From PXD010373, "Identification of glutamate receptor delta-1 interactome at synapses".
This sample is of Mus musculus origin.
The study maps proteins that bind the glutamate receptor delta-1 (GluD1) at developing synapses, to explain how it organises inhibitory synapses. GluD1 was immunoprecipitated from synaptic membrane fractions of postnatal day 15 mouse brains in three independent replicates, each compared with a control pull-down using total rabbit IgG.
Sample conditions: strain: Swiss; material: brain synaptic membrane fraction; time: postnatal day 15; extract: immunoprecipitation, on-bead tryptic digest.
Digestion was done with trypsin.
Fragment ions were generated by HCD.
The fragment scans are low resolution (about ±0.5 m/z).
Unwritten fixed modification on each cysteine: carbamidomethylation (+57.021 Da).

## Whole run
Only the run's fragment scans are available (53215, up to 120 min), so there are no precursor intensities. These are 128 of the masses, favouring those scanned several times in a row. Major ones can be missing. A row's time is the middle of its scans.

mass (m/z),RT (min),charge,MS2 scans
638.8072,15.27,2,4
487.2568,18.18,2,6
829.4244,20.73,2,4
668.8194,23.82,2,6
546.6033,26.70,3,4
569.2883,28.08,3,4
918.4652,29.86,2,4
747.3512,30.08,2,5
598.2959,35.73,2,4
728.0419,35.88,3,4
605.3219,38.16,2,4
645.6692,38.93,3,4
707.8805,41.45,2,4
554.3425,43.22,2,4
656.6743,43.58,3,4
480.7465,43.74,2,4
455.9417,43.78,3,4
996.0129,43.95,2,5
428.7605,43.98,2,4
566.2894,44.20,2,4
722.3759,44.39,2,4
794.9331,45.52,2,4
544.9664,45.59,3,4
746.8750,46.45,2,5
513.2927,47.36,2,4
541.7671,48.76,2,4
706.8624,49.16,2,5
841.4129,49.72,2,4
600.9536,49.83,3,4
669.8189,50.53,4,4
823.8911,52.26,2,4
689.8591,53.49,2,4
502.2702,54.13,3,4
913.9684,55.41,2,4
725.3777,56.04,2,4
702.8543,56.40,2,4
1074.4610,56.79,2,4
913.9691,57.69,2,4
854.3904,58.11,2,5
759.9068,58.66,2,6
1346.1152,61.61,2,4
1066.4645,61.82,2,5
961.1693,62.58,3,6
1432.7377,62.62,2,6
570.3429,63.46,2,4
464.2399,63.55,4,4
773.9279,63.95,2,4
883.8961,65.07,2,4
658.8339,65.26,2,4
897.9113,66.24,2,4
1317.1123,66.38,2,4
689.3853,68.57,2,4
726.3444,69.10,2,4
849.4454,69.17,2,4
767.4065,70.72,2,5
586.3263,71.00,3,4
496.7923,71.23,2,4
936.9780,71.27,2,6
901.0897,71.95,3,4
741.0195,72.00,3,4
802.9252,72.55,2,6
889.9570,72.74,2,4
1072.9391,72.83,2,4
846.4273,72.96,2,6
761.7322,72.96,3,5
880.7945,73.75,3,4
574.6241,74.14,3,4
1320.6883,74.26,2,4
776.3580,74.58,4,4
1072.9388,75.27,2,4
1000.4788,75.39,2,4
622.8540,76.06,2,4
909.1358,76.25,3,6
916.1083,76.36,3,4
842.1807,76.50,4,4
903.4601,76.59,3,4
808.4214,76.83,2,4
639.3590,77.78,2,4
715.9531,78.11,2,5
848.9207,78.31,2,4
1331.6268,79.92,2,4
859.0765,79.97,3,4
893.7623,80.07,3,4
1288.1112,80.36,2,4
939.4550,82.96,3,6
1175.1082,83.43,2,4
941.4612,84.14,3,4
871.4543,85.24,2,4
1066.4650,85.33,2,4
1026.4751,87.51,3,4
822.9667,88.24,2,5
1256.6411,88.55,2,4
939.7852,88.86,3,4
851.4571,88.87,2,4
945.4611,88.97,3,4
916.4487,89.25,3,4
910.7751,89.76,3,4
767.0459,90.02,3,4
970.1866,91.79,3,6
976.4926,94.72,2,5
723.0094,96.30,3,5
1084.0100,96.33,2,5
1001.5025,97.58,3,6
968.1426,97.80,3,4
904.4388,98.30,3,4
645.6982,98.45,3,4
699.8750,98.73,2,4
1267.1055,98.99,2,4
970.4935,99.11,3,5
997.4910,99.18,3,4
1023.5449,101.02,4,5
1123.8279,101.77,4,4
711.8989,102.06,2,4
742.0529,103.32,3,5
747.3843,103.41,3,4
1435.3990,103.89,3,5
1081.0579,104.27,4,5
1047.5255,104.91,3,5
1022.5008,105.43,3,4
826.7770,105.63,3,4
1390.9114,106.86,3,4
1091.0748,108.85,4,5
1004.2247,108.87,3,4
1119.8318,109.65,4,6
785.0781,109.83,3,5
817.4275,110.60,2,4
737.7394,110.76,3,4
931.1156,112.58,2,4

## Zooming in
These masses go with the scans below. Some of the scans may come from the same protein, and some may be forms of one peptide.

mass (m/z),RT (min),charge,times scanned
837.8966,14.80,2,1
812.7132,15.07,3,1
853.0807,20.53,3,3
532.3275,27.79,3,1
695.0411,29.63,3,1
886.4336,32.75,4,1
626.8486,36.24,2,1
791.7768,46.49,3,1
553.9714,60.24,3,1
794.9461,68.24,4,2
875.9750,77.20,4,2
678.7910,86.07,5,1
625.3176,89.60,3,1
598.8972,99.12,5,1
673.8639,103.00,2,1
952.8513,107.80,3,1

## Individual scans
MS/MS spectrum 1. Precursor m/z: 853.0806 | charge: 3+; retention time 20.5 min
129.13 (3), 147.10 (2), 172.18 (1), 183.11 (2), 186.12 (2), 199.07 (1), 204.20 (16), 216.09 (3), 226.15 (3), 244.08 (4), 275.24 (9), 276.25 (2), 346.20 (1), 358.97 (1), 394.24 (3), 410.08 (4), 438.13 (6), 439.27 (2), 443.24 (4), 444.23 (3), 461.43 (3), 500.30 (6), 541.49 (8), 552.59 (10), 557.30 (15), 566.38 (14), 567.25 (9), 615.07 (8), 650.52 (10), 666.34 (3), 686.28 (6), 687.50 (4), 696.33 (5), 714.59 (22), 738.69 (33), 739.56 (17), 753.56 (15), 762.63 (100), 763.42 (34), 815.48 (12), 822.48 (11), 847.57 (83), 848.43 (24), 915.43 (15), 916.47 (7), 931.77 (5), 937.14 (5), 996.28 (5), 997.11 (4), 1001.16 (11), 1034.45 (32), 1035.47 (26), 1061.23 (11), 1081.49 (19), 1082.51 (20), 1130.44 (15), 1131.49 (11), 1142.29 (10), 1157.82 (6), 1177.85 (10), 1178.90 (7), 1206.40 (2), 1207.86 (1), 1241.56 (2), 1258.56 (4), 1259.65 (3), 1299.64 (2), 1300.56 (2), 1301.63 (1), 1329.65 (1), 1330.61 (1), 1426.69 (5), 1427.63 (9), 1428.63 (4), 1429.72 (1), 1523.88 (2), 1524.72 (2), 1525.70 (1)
Peak identities:
y1 +K 147.10
y2 +G 204.20
y3 +A 275.24
y4 +A 346.20
y5 +P 443.24
y6 +G 500.30
y7 +G 557.30
y8 +E 686.28
y10 +TQ 915.43
y12 +SQ 1130.44
y13 +Q 1258.56
y14 +A 1329.65
y15 +P 1426.69
y16^2 +P 762.63
y20^2 996.28
y23^2 +GHE 1157.82
y24^3 +E 815.48
b2 +NE 244.08
b4 +GH 438.13
b6 +EE 696.33
b9 +KPL 1034.45
b12 +PPA 1299.64
b12^2 650.52
b13 +Q 1427.63
b13^2 714.59
b18^2 1001.16
b22^2 1142.29
b23^2 +A 1177.85
y2-H2O 186.12
b2-H2O 226.15
a2 216.09
b4+i 439.27
y10+i 916.47
b9+i 1035.47
y13+i 1259.65
b13+i 1428.63
Match: NEGHEEKPLPPAQSQTQEGGPAAGK (99%)
Protein: Microtubule-associated protein 6 (Map6, Q7TSJ2)

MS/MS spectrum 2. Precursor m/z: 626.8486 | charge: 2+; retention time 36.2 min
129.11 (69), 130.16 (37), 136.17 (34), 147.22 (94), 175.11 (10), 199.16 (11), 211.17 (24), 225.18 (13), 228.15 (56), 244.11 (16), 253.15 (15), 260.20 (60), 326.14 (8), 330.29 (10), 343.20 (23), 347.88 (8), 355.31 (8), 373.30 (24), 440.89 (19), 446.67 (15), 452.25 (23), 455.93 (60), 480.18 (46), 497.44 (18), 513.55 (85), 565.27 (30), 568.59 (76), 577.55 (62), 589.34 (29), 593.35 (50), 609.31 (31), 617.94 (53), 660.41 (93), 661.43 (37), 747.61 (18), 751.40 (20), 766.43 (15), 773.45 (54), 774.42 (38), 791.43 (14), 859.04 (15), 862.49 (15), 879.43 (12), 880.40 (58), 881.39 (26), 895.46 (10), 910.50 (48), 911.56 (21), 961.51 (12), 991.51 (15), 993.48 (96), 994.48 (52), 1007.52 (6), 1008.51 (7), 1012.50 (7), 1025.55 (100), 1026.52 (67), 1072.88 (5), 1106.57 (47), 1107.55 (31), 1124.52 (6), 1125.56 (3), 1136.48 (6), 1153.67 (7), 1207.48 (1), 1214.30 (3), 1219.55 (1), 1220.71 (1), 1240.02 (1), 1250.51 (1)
Peak identities:
y1 +K 147.22
y2 +L 260.20
y3 +L 373.30
y5 +SE 589.34
y6 +A 660.41
y7 +I 773.45
y8 +H 910.50
y8^2 455.93
y9 +D 1025.55
y9^2 513.55
y10 +Q 1153.67
y10^2 577.55
b2 +VQ 228.15
b3 +D 343.20
b4 +H 480.18
b5 +I 593.35
b7 +AS 751.40
b8 +E 880.40
b8^2 440.89
b9 +L 993.48
b9^2 497.44
b10 +L 1106.57
y1-H2O 129.11
y3-H2O 355.31
y9-H2O 1007.52
y9-NH3 1008.51
y10-NH3 1136.48
b2-NH3 211.17
b3-NH3 326.14
b8-H2O 862.49
a4 452.25
a5 565.27
precursor-H2O^2 617.94
y6+i 661.43
b8+i 881.39
y8+i 911.56
b9+i 994.48
y9+i 1026.52
b10+i 1107.55
Match: VQDHIASELLK (99%)
Protein: Microtubule-associated protein 6 (Map6, Q7TSJ2)

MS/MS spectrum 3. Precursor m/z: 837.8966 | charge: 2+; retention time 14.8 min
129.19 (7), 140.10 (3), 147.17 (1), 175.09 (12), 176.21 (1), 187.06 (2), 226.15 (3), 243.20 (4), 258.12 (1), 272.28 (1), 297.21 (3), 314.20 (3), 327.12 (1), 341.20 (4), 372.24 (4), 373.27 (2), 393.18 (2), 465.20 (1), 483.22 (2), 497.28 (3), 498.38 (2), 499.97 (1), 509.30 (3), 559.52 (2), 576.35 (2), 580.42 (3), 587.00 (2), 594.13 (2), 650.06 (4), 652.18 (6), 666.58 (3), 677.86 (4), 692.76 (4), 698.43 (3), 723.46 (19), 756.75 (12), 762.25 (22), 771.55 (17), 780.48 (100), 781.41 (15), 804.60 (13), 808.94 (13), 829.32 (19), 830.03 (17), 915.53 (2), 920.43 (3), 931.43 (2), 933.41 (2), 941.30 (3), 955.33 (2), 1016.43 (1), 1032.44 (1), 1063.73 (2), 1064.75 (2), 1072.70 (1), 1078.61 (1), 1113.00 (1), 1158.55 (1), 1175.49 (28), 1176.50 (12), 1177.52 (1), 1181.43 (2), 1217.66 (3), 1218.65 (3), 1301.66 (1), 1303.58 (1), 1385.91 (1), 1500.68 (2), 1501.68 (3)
Peak identities:
y1 +R 175.09
y8 920.43
y11 +PSA 1175.49
b4 372.24
b10 941.30
b15 1500.68
b5-NH3 483.22
b6-NH3 580.42
y11+i 1176.50
Match: GEANKPSAADNKAMDR (99%)
Protein: Microtubule-associated protein 6 (Map6, Q7TSJ2)

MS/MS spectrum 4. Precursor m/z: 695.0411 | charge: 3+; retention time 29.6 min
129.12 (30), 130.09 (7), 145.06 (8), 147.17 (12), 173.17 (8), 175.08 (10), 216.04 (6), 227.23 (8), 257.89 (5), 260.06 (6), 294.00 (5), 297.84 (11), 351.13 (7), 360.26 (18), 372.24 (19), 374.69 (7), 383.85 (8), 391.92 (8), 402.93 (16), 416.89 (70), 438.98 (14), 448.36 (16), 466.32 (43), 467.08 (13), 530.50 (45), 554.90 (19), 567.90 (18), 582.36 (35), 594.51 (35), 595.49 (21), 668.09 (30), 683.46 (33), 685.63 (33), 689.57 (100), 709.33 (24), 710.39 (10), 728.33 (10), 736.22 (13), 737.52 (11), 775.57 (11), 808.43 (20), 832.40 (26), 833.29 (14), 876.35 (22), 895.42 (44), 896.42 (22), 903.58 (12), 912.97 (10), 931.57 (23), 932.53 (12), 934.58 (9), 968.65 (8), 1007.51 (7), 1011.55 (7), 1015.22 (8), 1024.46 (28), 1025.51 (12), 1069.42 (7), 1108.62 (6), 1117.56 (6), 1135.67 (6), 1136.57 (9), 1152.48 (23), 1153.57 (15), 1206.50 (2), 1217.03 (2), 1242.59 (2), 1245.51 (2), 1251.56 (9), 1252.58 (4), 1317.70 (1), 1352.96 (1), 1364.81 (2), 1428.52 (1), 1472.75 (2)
Peak identities:
y1 +K 147.17
y3^2 +QR 216.04
y4^2 +Y 297.84
y5 +D 709.33
y6 +V 808.43
y7 +S 895.42
y7^2 448.36
y8 +E 1024.46
y9 +Q 1152.48
y10 +V 1251.56
y11 +L 1364.81
b3 +GHR 351.13
b7^2 360.26
b8 +L 832.40
b8^2 416.89
b9 +V 931.57
b9^2 466.32
b10^2 +Q 530.50
y1-H2O 129.12
y8-NH3 1007.51
y9-H2O^2 567.90
b14-NH3 1472.75
y5+i 710.39
b8+i 833.29
y7+i 896.42
b9+i 932.53
y8+i 1025.51
y9+i 1153.57
y10+i 1252.58
Match: GHRGPTLLVQESVDYQRK (99%)
Protein: A-kinase anchor protein SPHKAP (Sphkap, Q6NSW3)

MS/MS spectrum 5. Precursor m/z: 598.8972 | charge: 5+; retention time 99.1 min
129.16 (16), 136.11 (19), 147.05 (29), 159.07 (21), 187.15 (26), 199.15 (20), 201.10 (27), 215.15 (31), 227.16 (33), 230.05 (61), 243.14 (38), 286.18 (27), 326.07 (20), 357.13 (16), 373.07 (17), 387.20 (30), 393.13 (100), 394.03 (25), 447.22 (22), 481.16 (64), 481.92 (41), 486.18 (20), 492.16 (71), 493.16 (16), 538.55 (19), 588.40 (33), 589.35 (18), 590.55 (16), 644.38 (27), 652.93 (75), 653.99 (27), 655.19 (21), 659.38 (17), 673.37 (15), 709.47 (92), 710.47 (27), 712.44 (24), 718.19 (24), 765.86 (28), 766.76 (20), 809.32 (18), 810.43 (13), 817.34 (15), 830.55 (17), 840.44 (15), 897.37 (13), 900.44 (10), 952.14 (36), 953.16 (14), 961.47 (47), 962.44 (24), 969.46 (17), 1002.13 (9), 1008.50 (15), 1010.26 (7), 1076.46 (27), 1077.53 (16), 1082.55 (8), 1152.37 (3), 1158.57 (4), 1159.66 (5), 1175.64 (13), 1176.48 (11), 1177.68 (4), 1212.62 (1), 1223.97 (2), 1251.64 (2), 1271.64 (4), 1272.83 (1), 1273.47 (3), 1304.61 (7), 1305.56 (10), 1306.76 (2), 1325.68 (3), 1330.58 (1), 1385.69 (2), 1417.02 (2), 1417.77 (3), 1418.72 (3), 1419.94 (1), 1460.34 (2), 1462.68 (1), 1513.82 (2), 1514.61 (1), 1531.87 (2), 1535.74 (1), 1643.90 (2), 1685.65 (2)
Peak identities:
y1 +K 147.05
y8 961.47
y8^2 481.16
y9 +D 1076.46
y10 +V 1175.64
y10^2 588.40
y11 +E 1304.61
y11^2 652.93
y12 +I 1417.77
y12^2 709.47
y13^2 +I 765.86
y14^2 +E 830.55
y16^2 +DQ 952.14
y17^2 +L 1008.50
b2 +DN 230.05
b3 +Y 393.13
b4 +V 492.16
b6 +PE 718.19
b7 +V 817.34
y1-H2O 129.16
y2-NH3 243.14
y10-NH3 1158.57
y13-NH3 1513.82
imm. Y 136.11
b3+i 394.03
b4+i 493.16
y8+i 962.44
y9+i 1077.53
y10+i 1176.48
y12+i 1418.72
Match: DNYVPEVSALDQEIIEVDPDTKEMLK (99%)
Protein: Small ribosomal subunit protein eS17 (Rps17, P63276)

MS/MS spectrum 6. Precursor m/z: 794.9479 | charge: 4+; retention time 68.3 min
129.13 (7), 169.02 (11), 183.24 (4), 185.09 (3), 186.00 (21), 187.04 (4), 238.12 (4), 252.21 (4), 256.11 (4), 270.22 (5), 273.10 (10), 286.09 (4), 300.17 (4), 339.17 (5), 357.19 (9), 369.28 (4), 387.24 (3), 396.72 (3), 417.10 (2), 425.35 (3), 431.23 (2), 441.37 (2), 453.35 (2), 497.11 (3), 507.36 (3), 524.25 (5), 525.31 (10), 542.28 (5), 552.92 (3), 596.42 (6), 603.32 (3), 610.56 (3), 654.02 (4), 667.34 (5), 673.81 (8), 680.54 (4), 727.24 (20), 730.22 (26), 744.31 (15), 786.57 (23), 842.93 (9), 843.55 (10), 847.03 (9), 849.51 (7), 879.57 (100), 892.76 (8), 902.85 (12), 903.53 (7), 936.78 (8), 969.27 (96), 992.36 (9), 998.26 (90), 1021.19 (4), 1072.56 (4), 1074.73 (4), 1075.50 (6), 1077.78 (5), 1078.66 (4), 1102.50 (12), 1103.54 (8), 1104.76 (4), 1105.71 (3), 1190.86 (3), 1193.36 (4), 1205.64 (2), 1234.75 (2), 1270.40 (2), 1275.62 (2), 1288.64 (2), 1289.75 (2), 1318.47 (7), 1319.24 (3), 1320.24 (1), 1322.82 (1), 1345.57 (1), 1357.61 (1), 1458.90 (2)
Peak identities:
y3 +PIK 357.19
y5 +PA 525.31
y6 +A 596.42
y8^2 +PV 396.72
y9 +G 849.51
y9^2 425.35
y12 +KDL 1205.64
y12^2 603.32
y15 +GPV 1458.90
y15^2 730.22
y16^2 +L 786.57
y17^2 +L 842.93
y18^2 +V 892.76
y26^3 847.03
y28^3 +AP 902.85
y30^3 +PT 969.27
y31^3 +S 998.26
b2 +GQ 186.00
b3 +S 273.10
b6 +PTA 542.28
y1-H2O 129.13
y3-H2O 339.17
y5-H2O 507.36
b2-NH3 169.02
b3-NH3 256.11
b6-H2O 524.25
b19-H2O^2 or y27^3 879.57
y29^3 or b20^2 936.78
Match: GQSPTAPGPTKDQGAVLLGPVKDLGPVAPAPIK (99%)
Protein: Microtubule-associated protein 6 (Map6, Q7TSJ2)

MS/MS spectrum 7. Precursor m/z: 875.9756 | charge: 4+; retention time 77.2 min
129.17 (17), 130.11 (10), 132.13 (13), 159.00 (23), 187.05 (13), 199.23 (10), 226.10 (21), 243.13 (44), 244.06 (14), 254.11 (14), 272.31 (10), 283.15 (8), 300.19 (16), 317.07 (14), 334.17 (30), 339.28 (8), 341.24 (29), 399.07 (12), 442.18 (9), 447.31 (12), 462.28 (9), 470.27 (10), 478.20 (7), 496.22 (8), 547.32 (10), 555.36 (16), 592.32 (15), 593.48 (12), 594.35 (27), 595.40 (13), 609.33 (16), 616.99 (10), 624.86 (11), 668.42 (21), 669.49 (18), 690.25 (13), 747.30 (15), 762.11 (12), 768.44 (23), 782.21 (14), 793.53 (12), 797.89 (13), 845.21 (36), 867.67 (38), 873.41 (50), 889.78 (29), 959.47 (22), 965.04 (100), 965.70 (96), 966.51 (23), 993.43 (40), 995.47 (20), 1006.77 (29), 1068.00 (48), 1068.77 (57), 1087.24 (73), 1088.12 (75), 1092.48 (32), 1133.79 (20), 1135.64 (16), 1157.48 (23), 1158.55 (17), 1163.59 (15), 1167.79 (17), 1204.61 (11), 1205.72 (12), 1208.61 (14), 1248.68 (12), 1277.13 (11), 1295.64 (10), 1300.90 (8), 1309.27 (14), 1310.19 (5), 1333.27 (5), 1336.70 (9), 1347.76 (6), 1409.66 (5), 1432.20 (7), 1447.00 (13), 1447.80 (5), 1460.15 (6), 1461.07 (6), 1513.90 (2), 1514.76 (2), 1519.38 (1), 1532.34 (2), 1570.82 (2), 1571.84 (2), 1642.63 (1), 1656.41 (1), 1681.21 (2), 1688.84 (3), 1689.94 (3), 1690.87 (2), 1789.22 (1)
Peak identities:
y3 +PPK 341.24
y4 +E 470.27
y9 965.70
y10^2 +Q 547.32
y11 +D 1208.61
y12 +K 1336.70
y16 1688.84
y16^2 845.21
y19^2 +PII 1006.77
y25^3 889.78
y27^2 +PE 1447.00
y27^3 965.04
y30^3 +PVI 1068.00
y31^3 +G 1087.24
b2 +NQ 243.13
b3 +G 300.19
b4^2 +P 199.23
b5 +V 496.22
b6 +I 609.33
b23^2 1204.61
y1-H2O 129.17
y7-H2O 793.53
b3-NH3 283.15
b5-H2O 478.20
b6-NH3 592.32
b30-H2O^2 1571.84
b2-NH3 or y2-H2O 226.10
y9+i 966.51
y16+i 1689.94
Match: NQGPVIPEPVKSQDPIIPALAKDQGPMLPEPPK (90%)
Protein: Microtubule-associated protein 6 (Map6, Q7TSJ2)

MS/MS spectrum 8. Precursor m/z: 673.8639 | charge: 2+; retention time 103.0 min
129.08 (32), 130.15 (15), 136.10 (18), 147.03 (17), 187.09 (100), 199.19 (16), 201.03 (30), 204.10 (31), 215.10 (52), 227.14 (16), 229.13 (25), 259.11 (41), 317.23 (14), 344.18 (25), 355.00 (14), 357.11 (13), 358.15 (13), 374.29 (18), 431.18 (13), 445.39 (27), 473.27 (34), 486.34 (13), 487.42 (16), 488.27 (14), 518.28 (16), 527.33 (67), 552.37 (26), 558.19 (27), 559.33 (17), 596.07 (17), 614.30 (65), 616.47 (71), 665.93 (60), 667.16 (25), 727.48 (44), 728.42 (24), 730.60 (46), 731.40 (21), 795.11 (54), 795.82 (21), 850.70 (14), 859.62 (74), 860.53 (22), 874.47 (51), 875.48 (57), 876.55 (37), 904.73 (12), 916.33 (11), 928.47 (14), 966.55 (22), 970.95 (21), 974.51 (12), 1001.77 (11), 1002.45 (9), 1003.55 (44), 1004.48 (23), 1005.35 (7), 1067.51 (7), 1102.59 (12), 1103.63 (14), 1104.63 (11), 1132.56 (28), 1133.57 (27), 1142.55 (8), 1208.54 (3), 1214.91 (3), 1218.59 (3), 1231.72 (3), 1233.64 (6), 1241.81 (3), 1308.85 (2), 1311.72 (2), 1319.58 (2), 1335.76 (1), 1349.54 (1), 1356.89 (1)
Peak identities:
y1 +K 147.03
y2 +G 204.10
y3 +L 317.23
y5 +PL 527.33
y6 +S 614.30
y7 +L 727.48
y8 +F 874.47
y9 +E 1003.55
y10 +E 1132.56
y11 +V 1231.72
y11^2 616.47
b2 +DV 215.10
b3 +E 344.18
b4 +E 473.27
y1-H2O 129.08
a2 187.09
a9 1002.45
y7+i 728.42
y9+i 1004.48
Match: DVEEFLSPLLGK (99%)
Protein: Large ribosomal subunit protein mL49 (Mrpl49, Q9CQ40)

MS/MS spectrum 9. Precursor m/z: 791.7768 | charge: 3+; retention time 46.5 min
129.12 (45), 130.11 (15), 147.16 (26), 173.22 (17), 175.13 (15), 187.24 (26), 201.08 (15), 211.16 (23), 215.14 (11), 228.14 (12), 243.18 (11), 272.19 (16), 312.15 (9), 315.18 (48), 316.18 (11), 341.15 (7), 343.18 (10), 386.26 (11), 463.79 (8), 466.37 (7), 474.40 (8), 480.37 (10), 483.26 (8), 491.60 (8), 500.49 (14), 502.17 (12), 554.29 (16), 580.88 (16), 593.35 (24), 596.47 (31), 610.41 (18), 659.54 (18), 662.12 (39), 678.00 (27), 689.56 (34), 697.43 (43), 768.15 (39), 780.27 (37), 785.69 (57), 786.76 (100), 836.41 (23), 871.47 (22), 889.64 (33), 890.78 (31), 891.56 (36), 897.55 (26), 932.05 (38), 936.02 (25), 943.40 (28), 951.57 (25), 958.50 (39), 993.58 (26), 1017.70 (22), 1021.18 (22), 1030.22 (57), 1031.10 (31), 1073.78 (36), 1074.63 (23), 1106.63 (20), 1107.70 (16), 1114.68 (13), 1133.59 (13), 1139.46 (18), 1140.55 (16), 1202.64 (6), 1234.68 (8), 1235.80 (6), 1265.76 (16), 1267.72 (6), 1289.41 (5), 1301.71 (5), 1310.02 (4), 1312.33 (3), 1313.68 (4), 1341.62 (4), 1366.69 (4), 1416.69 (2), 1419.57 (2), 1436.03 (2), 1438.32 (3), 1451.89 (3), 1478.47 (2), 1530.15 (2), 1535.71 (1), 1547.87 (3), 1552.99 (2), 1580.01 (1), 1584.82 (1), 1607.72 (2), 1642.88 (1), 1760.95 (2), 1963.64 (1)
Against scan 2, this peptide measures about 1120.63 Da heavier. Recurring here: that scan's b2, b3, b4, b5, b9, b10 and y1. Moved by the same mass, divided by the ion's charge: that scan's y9^2 to 1073.78 (y20^2 here).
Peak identities:
y1 +K 147.16
y4 +APA 386.26
y6 +PL 596.47
y9 +DSV 897.55
y12 +KNK 1267.72
y19^3 678.00
y20^2 +D 1073.78
b2 +VQ 228.14
b3 +D 343.18
b4 +H 480.37
b5 +I 593.35
b9 993.58
b10 +L 1106.63
b11 +K 1234.68
b16^2 889.64
b19^2 +PLA 1030.22
y1-H2O 129.12
y2-NH3 201.08
b2-NH3 211.16
b16-NH3 1760.95
b19-H2O^2 1021.18
y3 or a3 315.18
b10^2 or b15-H2O^3 554.29
precursor-H2O^3 785.69
b10+i 1107.70
b11+i 1235.80
Match: VQDHIASELLKNKDSVPLAPAK (98%)
Protein: Microtubule-associated protein 6 (Map6, Q7TSJ2)

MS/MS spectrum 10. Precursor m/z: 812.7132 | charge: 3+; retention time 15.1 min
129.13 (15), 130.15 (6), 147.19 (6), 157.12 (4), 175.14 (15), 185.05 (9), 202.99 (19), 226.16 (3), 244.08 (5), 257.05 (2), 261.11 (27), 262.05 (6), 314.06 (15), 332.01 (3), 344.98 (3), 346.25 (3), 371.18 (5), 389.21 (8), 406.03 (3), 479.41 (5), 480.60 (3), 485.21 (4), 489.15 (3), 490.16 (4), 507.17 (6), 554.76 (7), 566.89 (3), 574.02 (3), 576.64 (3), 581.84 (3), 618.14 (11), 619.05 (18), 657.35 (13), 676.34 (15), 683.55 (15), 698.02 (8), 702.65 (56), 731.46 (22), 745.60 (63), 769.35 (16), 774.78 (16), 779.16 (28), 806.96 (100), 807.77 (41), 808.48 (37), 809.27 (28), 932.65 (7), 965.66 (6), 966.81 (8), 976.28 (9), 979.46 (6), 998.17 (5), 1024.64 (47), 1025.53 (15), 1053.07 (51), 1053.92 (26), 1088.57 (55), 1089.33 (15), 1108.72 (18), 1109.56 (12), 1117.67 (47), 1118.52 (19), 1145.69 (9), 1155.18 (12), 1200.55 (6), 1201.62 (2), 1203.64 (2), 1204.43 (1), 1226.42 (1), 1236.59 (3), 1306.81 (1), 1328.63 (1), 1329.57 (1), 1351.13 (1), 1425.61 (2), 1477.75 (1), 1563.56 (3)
Peak identities:
y1 +K 147.19
y2 +N 261.11
y4 +MN[Deamidated] 507.17
y8 979.46
y9^2 +E 554.76
y10 +K 1236.59
y10^2 619.05
y11^2 +D 676.34
y16^2 932.65
y17^2 +S 976.28
y18^2 +P 1024.64
y18^3 683.55
y19^2 +G 1053.07
y19^3 702.65
y20^2 +E 1117.67
y21^3 +T 779.16
b2 +TT 202.99
b4 +EG 389.21
b12 1200.55
b13 +K 1328.63
b18^2 965.66
b20^2 +MN[Deamidated] 1088.57
b21^2 +N 1145.69
y1-H2O 129.13
b2-H2O 185.05
b4-H2O 371.18
a2 175.14
y20^3 or b8 745.60
y9 or y20-H2O^2 1108.72
precursor-H2O^3 806.96
b12+i 1201.62
b13+i 1329.57
Match: TTEGPSATKPDDKEQSKEMN[Deamidated]NK (85%) or TTEGPSATKPDDKEQSKEMNN[Deamidated]K (15%)
Protein: Microtubule-associated protein 6 (Map6, Q7TSJ2)

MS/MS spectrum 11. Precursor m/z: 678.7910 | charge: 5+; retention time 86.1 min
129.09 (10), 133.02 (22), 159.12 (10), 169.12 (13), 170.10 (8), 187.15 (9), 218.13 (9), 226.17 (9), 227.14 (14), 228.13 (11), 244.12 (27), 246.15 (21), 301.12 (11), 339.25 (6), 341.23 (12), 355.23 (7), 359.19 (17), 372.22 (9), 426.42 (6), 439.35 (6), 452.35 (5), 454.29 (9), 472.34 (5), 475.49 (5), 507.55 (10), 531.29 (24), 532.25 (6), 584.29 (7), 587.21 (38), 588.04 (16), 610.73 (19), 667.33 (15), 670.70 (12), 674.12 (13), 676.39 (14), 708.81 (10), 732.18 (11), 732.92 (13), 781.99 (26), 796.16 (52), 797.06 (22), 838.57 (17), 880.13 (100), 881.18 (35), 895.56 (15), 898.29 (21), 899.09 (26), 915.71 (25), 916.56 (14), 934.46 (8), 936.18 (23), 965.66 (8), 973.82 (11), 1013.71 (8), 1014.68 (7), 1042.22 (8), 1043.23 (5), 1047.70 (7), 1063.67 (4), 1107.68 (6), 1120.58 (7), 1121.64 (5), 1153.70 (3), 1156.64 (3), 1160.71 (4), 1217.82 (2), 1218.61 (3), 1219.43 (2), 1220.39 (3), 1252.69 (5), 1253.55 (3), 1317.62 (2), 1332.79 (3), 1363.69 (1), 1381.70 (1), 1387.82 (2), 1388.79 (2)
Peak identities:
y10 1153.70
y11 +V 1252.69
y14^2 +PIK 796.16
y16^2 +PA 880.13
y16^3 587.21
y17^2 +A 915.71
y17^3 610.73
y19^2 +PV 1013.71
y19^3 676.39
y20^2 +G 1042.22
y21^3 +L 732.92
y23^2 +KD 1220.39
y26^3 +GPV 898.29
y27^3 +L 936.18
y28^3 +L 973.82
b2 +DQ 244.12
b3 +G 301.12
b4 +A 372.22
b6 +VL 584.29
b14 1363.69
b28^3 934.46
y1-H2O 129.09
b2-H2O 226.17
b2-NH3 227.14
b5-NH3 454.29
y11+i 1253.55
Match: DQGAVLLGPVKDLGPVAPAPIKVQDHIASELLK via the M+1 peak (99%)
Protein: Microtubule-associated protein 6 (Map6, Q7TSJ2)

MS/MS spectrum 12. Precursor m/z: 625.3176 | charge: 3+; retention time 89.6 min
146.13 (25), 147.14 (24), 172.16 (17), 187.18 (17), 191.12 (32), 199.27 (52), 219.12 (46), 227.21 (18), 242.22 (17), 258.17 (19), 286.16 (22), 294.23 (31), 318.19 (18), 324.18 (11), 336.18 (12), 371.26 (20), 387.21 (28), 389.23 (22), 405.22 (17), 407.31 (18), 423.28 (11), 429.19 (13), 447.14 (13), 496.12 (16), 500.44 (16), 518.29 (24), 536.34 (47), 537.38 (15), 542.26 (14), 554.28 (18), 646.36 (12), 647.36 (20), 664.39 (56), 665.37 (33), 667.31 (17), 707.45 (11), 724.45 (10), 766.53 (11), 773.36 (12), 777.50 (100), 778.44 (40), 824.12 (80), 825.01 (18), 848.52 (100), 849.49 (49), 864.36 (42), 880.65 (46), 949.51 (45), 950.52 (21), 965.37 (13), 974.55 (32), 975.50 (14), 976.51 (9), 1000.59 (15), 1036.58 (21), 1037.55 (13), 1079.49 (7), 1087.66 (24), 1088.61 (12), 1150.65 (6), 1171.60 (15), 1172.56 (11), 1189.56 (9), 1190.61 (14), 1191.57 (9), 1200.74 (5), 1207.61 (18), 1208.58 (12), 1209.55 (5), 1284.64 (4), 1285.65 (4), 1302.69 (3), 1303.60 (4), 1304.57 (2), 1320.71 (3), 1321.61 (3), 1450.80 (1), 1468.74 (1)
Peak identities:
y1 +K 147.14
y2 +F 294.23
y3 +L 407.31
y4 +E 536.34
y5 +Q 664.39
y6 +I 777.50
y7 +A 848.52
y8 +T 949.51
y9 +S 1036.58
y10 +N 1150.65
y11 +G 1207.61
y12 +I 1320.71
b2 +MS 219.12
b5 +STF 554.28
b6 +I 667.31
b7 +G 724.45
b16^2 864.36
y4-H2O 518.29
y5-H2O 646.36
y5-NH3 647.36
y11-NH3 1190.61
y12-H2O 1302.69
b11-H2O 1079.49
a2 191.12
y4+i 537.38
y6+i 778.44
y7+i 849.49
y8+i 950.52
y9+i 1037.55
y11-NH3+i 1191.57
y11+i 1208.58
Match: MSSTFIGNSTAIQELFK (60%) or M[Oxidation]ASTFIGNSTAIQELFK (25%)
Protein: Tubulin beta-3 chain (Tubb3, Q9ERD7), if the peptide is right

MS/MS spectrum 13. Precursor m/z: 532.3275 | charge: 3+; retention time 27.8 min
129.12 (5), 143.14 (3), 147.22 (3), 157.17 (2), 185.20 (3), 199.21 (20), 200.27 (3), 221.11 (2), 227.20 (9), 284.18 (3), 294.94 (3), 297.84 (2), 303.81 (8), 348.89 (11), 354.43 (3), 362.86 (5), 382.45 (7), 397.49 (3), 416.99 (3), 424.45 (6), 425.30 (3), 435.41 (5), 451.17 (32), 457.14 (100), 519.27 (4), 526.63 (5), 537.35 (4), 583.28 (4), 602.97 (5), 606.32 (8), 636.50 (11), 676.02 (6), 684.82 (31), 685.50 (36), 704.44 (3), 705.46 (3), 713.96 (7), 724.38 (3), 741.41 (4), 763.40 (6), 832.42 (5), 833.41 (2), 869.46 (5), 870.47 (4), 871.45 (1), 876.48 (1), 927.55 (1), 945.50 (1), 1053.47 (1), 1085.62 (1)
Peak identities:
y1 +K 147.22
y2 +H 284.18
y5 +PPK 606.32
y5^2 303.81
y7 +PE 832.42
y7^2 416.99
y8 +I 945.50
y9^2 +K 537.35
y11^2 +PT 636.50
y12^2 +P 684.82
y12^3 457.14
y13^2 +L 741.41
b2 +LL 227.20
b7 763.40
b7^2 382.45
y1-H2O 129.12
y12-H2O^3 451.17
a2 199.21
y7+i 833.41
Match: LLPPTKIPEPPKHK (99%)
Protein: Large ribosomal subunit protein mL49 (Mrpl49, Q9CQ40)

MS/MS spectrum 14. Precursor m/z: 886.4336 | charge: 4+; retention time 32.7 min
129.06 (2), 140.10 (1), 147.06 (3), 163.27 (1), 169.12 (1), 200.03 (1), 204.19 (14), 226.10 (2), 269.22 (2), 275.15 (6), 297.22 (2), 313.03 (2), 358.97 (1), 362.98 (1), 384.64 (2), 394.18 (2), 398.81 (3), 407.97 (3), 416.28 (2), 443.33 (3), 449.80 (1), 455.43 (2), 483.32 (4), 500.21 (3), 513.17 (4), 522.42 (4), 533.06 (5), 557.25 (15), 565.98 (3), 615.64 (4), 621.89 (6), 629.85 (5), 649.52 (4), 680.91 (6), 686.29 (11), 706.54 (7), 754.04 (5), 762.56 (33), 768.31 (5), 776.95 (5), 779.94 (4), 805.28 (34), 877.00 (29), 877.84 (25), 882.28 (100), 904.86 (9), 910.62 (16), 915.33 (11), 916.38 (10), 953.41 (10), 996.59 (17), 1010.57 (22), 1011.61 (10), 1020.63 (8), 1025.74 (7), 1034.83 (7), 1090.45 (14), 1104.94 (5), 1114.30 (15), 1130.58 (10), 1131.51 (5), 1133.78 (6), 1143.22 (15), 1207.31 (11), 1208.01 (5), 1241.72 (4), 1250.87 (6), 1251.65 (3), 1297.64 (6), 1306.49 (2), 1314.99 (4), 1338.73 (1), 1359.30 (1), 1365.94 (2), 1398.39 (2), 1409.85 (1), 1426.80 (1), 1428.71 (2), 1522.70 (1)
Relative to scan 1, this peptide measures about 985.49 Da heavier. Shared peaks include that scan's y2, y3, y5, y6, y7, y8, y10 and y12. Moved by the same mass, divided by the ion's charge: that scan's b12^2 to 1143.22 (b21^2 here), b13^2 to 1207.31 (b22^2 here).
Peak identities:
y1 +K 147.06
y2 +G 204.19
y3 +A 275.15
y5 +PA 443.33
y6 +G 500.21
y7 +G 557.25
y8 +E 686.29
y10 +TQ 915.33
y11^2 +Q 522.42
y12 +S 1130.58
y12^2 565.98
y13^2 +Q 629.85
b3 +AGP 226.10
b14^2 776.95
b18^2 1010.57
b21^2 +PPA 1143.22
b22^2 +Q 1207.31
b22^3 805.28
b23^2 +S 1250.87
b24^3 +Q 877.00
b25^3 +T 910.62
b26^3 +Q 953.41
b31^3 1090.45
b32^3 +A 1114.30
b21^3 or y16^2 762.56
precursor-H2O^4 882.28
y12+i 1131.51
Match: AGPAWM[Oxidation]VTRNEGHEEKPLPPAQSQTQEGGPAAGK (98%)
Protein: Microtubule-associated protein 6 (Map6, Q7TSJ2)

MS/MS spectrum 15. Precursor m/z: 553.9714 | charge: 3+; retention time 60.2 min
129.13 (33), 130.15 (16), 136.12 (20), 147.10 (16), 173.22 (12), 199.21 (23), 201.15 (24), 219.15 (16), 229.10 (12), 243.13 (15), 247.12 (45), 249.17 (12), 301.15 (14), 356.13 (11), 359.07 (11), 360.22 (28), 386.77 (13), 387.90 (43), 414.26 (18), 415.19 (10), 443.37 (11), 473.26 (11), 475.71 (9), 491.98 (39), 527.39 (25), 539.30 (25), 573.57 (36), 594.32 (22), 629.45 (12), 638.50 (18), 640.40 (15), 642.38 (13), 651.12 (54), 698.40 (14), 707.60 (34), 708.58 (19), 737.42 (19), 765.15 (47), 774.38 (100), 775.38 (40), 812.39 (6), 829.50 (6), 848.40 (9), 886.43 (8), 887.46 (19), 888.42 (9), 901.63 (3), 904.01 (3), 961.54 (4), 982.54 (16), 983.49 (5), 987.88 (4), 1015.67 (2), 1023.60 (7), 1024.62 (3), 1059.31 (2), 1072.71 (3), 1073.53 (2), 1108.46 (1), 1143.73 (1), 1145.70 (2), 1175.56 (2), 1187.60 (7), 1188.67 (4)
Peak identities:
y1 +K 147.10
y7 774.38
y7^2 387.90
y8 +I 887.46
y9 +K 1015.67
y10 +G 1072.71
y11 +D 1187.60
y11^2 594.32
y12^2 +I 651.12
y13^2 +I 707.60
y14^2 +D 765.15
b2 +MD 247.12
b3 +I 360.22
b4 +I 473.26
b8 886.43
b9^2 +P 491.98
y1-H2O 129.13
b2-H2O 229.10
a2 219.15
y7+i 775.38
y8+i 888.42
y10+i 1073.53
y11+i 1188.67
Match: MDIIDGKIPTSLQTK (99%)
Protein: Pannexin-1 (Panx1, Q9JIP4)

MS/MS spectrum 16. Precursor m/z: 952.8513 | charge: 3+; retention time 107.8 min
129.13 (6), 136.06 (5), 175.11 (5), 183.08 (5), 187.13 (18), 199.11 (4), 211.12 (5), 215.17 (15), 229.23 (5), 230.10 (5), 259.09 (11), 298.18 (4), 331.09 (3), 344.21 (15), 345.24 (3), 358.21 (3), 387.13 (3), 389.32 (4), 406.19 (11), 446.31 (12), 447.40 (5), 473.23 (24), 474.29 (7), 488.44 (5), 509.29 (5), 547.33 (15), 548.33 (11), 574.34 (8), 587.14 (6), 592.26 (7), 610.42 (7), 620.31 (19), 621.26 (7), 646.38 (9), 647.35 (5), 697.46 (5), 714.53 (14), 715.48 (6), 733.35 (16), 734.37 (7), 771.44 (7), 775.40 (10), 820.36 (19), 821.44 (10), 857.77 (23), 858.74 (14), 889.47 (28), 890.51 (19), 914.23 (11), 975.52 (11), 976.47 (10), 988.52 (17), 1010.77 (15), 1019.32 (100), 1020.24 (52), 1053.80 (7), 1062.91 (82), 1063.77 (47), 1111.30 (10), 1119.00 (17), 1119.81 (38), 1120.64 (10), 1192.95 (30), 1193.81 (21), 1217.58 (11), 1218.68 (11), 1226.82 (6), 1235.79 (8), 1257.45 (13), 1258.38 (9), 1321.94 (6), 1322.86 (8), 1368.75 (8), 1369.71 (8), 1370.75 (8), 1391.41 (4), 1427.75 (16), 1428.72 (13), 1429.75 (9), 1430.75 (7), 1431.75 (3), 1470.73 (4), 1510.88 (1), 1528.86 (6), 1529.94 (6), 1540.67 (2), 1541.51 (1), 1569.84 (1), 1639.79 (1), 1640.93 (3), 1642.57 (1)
Against scan 8, this peptide measures about 1509.82 Da heavier. Recurring here: scan 8's b2, b3 and b4.
Peak identities:
y1 +R 175.11
y3 +TL 389.32
y4 +G 446.31
y5 +T 547.33
y6 +V 646.38
y7 +E 775.40
y8 +N 889.47
y9 +V 988.52
y11 +TQ 1217.58
y13 +PI 1427.75
y13^2 714.53
y14 +T 1528.86
y16^2 +GK 857.77
y17^2 +L 914.23
y19^2 +PL 1019.32
y20^2 +S 1062.91
y21^2 +L 1119.00
y22^2 +F 1192.95
y23^2 +E 1257.45
y24^2 +E 1321.94
b2 +DV 215.17
b3 +E 344.21
b4 +E 473.23
b5 +F 620.31
b6 +L 733.35
b7 +S 820.36
y14-H2O 1510.88
y20-H2O^2 1053.80
b18-H2O^2 975.52
a2 187.13
a5 592.26
y4+i 447.40
b4+i 474.29
b5+i 621.26
y6+i 647.35
b6+i 734.37
b7+i 821.44
y8+i 890.51
y11+i 1218.68
y13+i 1428.72
y14+i 1529.94
Match: DVEEFLSPLLGKTPITQVNEVTGTLR (99%)
Protein: Large ribosomal subunit protein mL49 (Mrpl49, Q9CQ40)

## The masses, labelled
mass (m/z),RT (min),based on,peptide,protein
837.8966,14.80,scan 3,GEANKPSAADNKAMDR,Map6
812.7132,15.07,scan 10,TTEGPSATKPDDKEQSKEMN[Deamidated]NK (site uncertain),Map6
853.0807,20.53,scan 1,NEGHEEKPLPPAQSQTQEGGPAAGK,Map6
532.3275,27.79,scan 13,LLPPTKIPEPPKHK,Mrpl49
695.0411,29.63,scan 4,GHRGPTLLVQESVDYQRK,Sphkap
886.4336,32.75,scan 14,AGPAWM[Oxidation]VTRNEGHEEKPLPPAQSQTQEGGPAAGK,Map6
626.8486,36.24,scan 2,VQDHIASELLK,Map6
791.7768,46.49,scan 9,VQDHIASELLKNKDSVPLAPAK,Map6
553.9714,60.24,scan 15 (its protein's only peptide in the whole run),MDIIDGKIPTSLQTK,Panx1 (rests on one peptide)
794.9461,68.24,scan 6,GQSPTAPGPTKDQGAVLLGPVKDLGPVAPAPIK,Map6
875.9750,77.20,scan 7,NQGPVIPEPVKSQDPIIPALAKDQGPMLPEPPK,Map6
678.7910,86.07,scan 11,DQGAVLLGPVKDLGPVAPAPIKVQDHIASELLK via the M+1 peak,Map6
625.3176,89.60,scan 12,MSSTFIGNSTAIQELFK (uncertain),"Tubb3, if the peptide is right"
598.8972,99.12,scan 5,DNYVPEVSALDQEIIEVDPDTKEMLK,Rps17
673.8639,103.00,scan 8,DVEEFLSPLLGK,Mrpl49
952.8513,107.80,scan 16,DVEEFLSPLLGKTPITQVNEVTGTLR,Mrpl49

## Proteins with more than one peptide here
- Scans 1, 2, 3, 6, 7, 9, 10, 11 and 14: 9 peptides of Microtubule-associated protein 6 (Map6, Q7TSJ2). These scans cover residues 239-272, 471-486, 541-562, 630-684 and 797-829 of its 906 residues.
- Scans 8, 13 and 16: 3 peptides of Large ribosomal subunit protein mL49 (Mrpl49, Q9CQ40). These scans cover residues 51-64 and 123-148 of its 166 residues.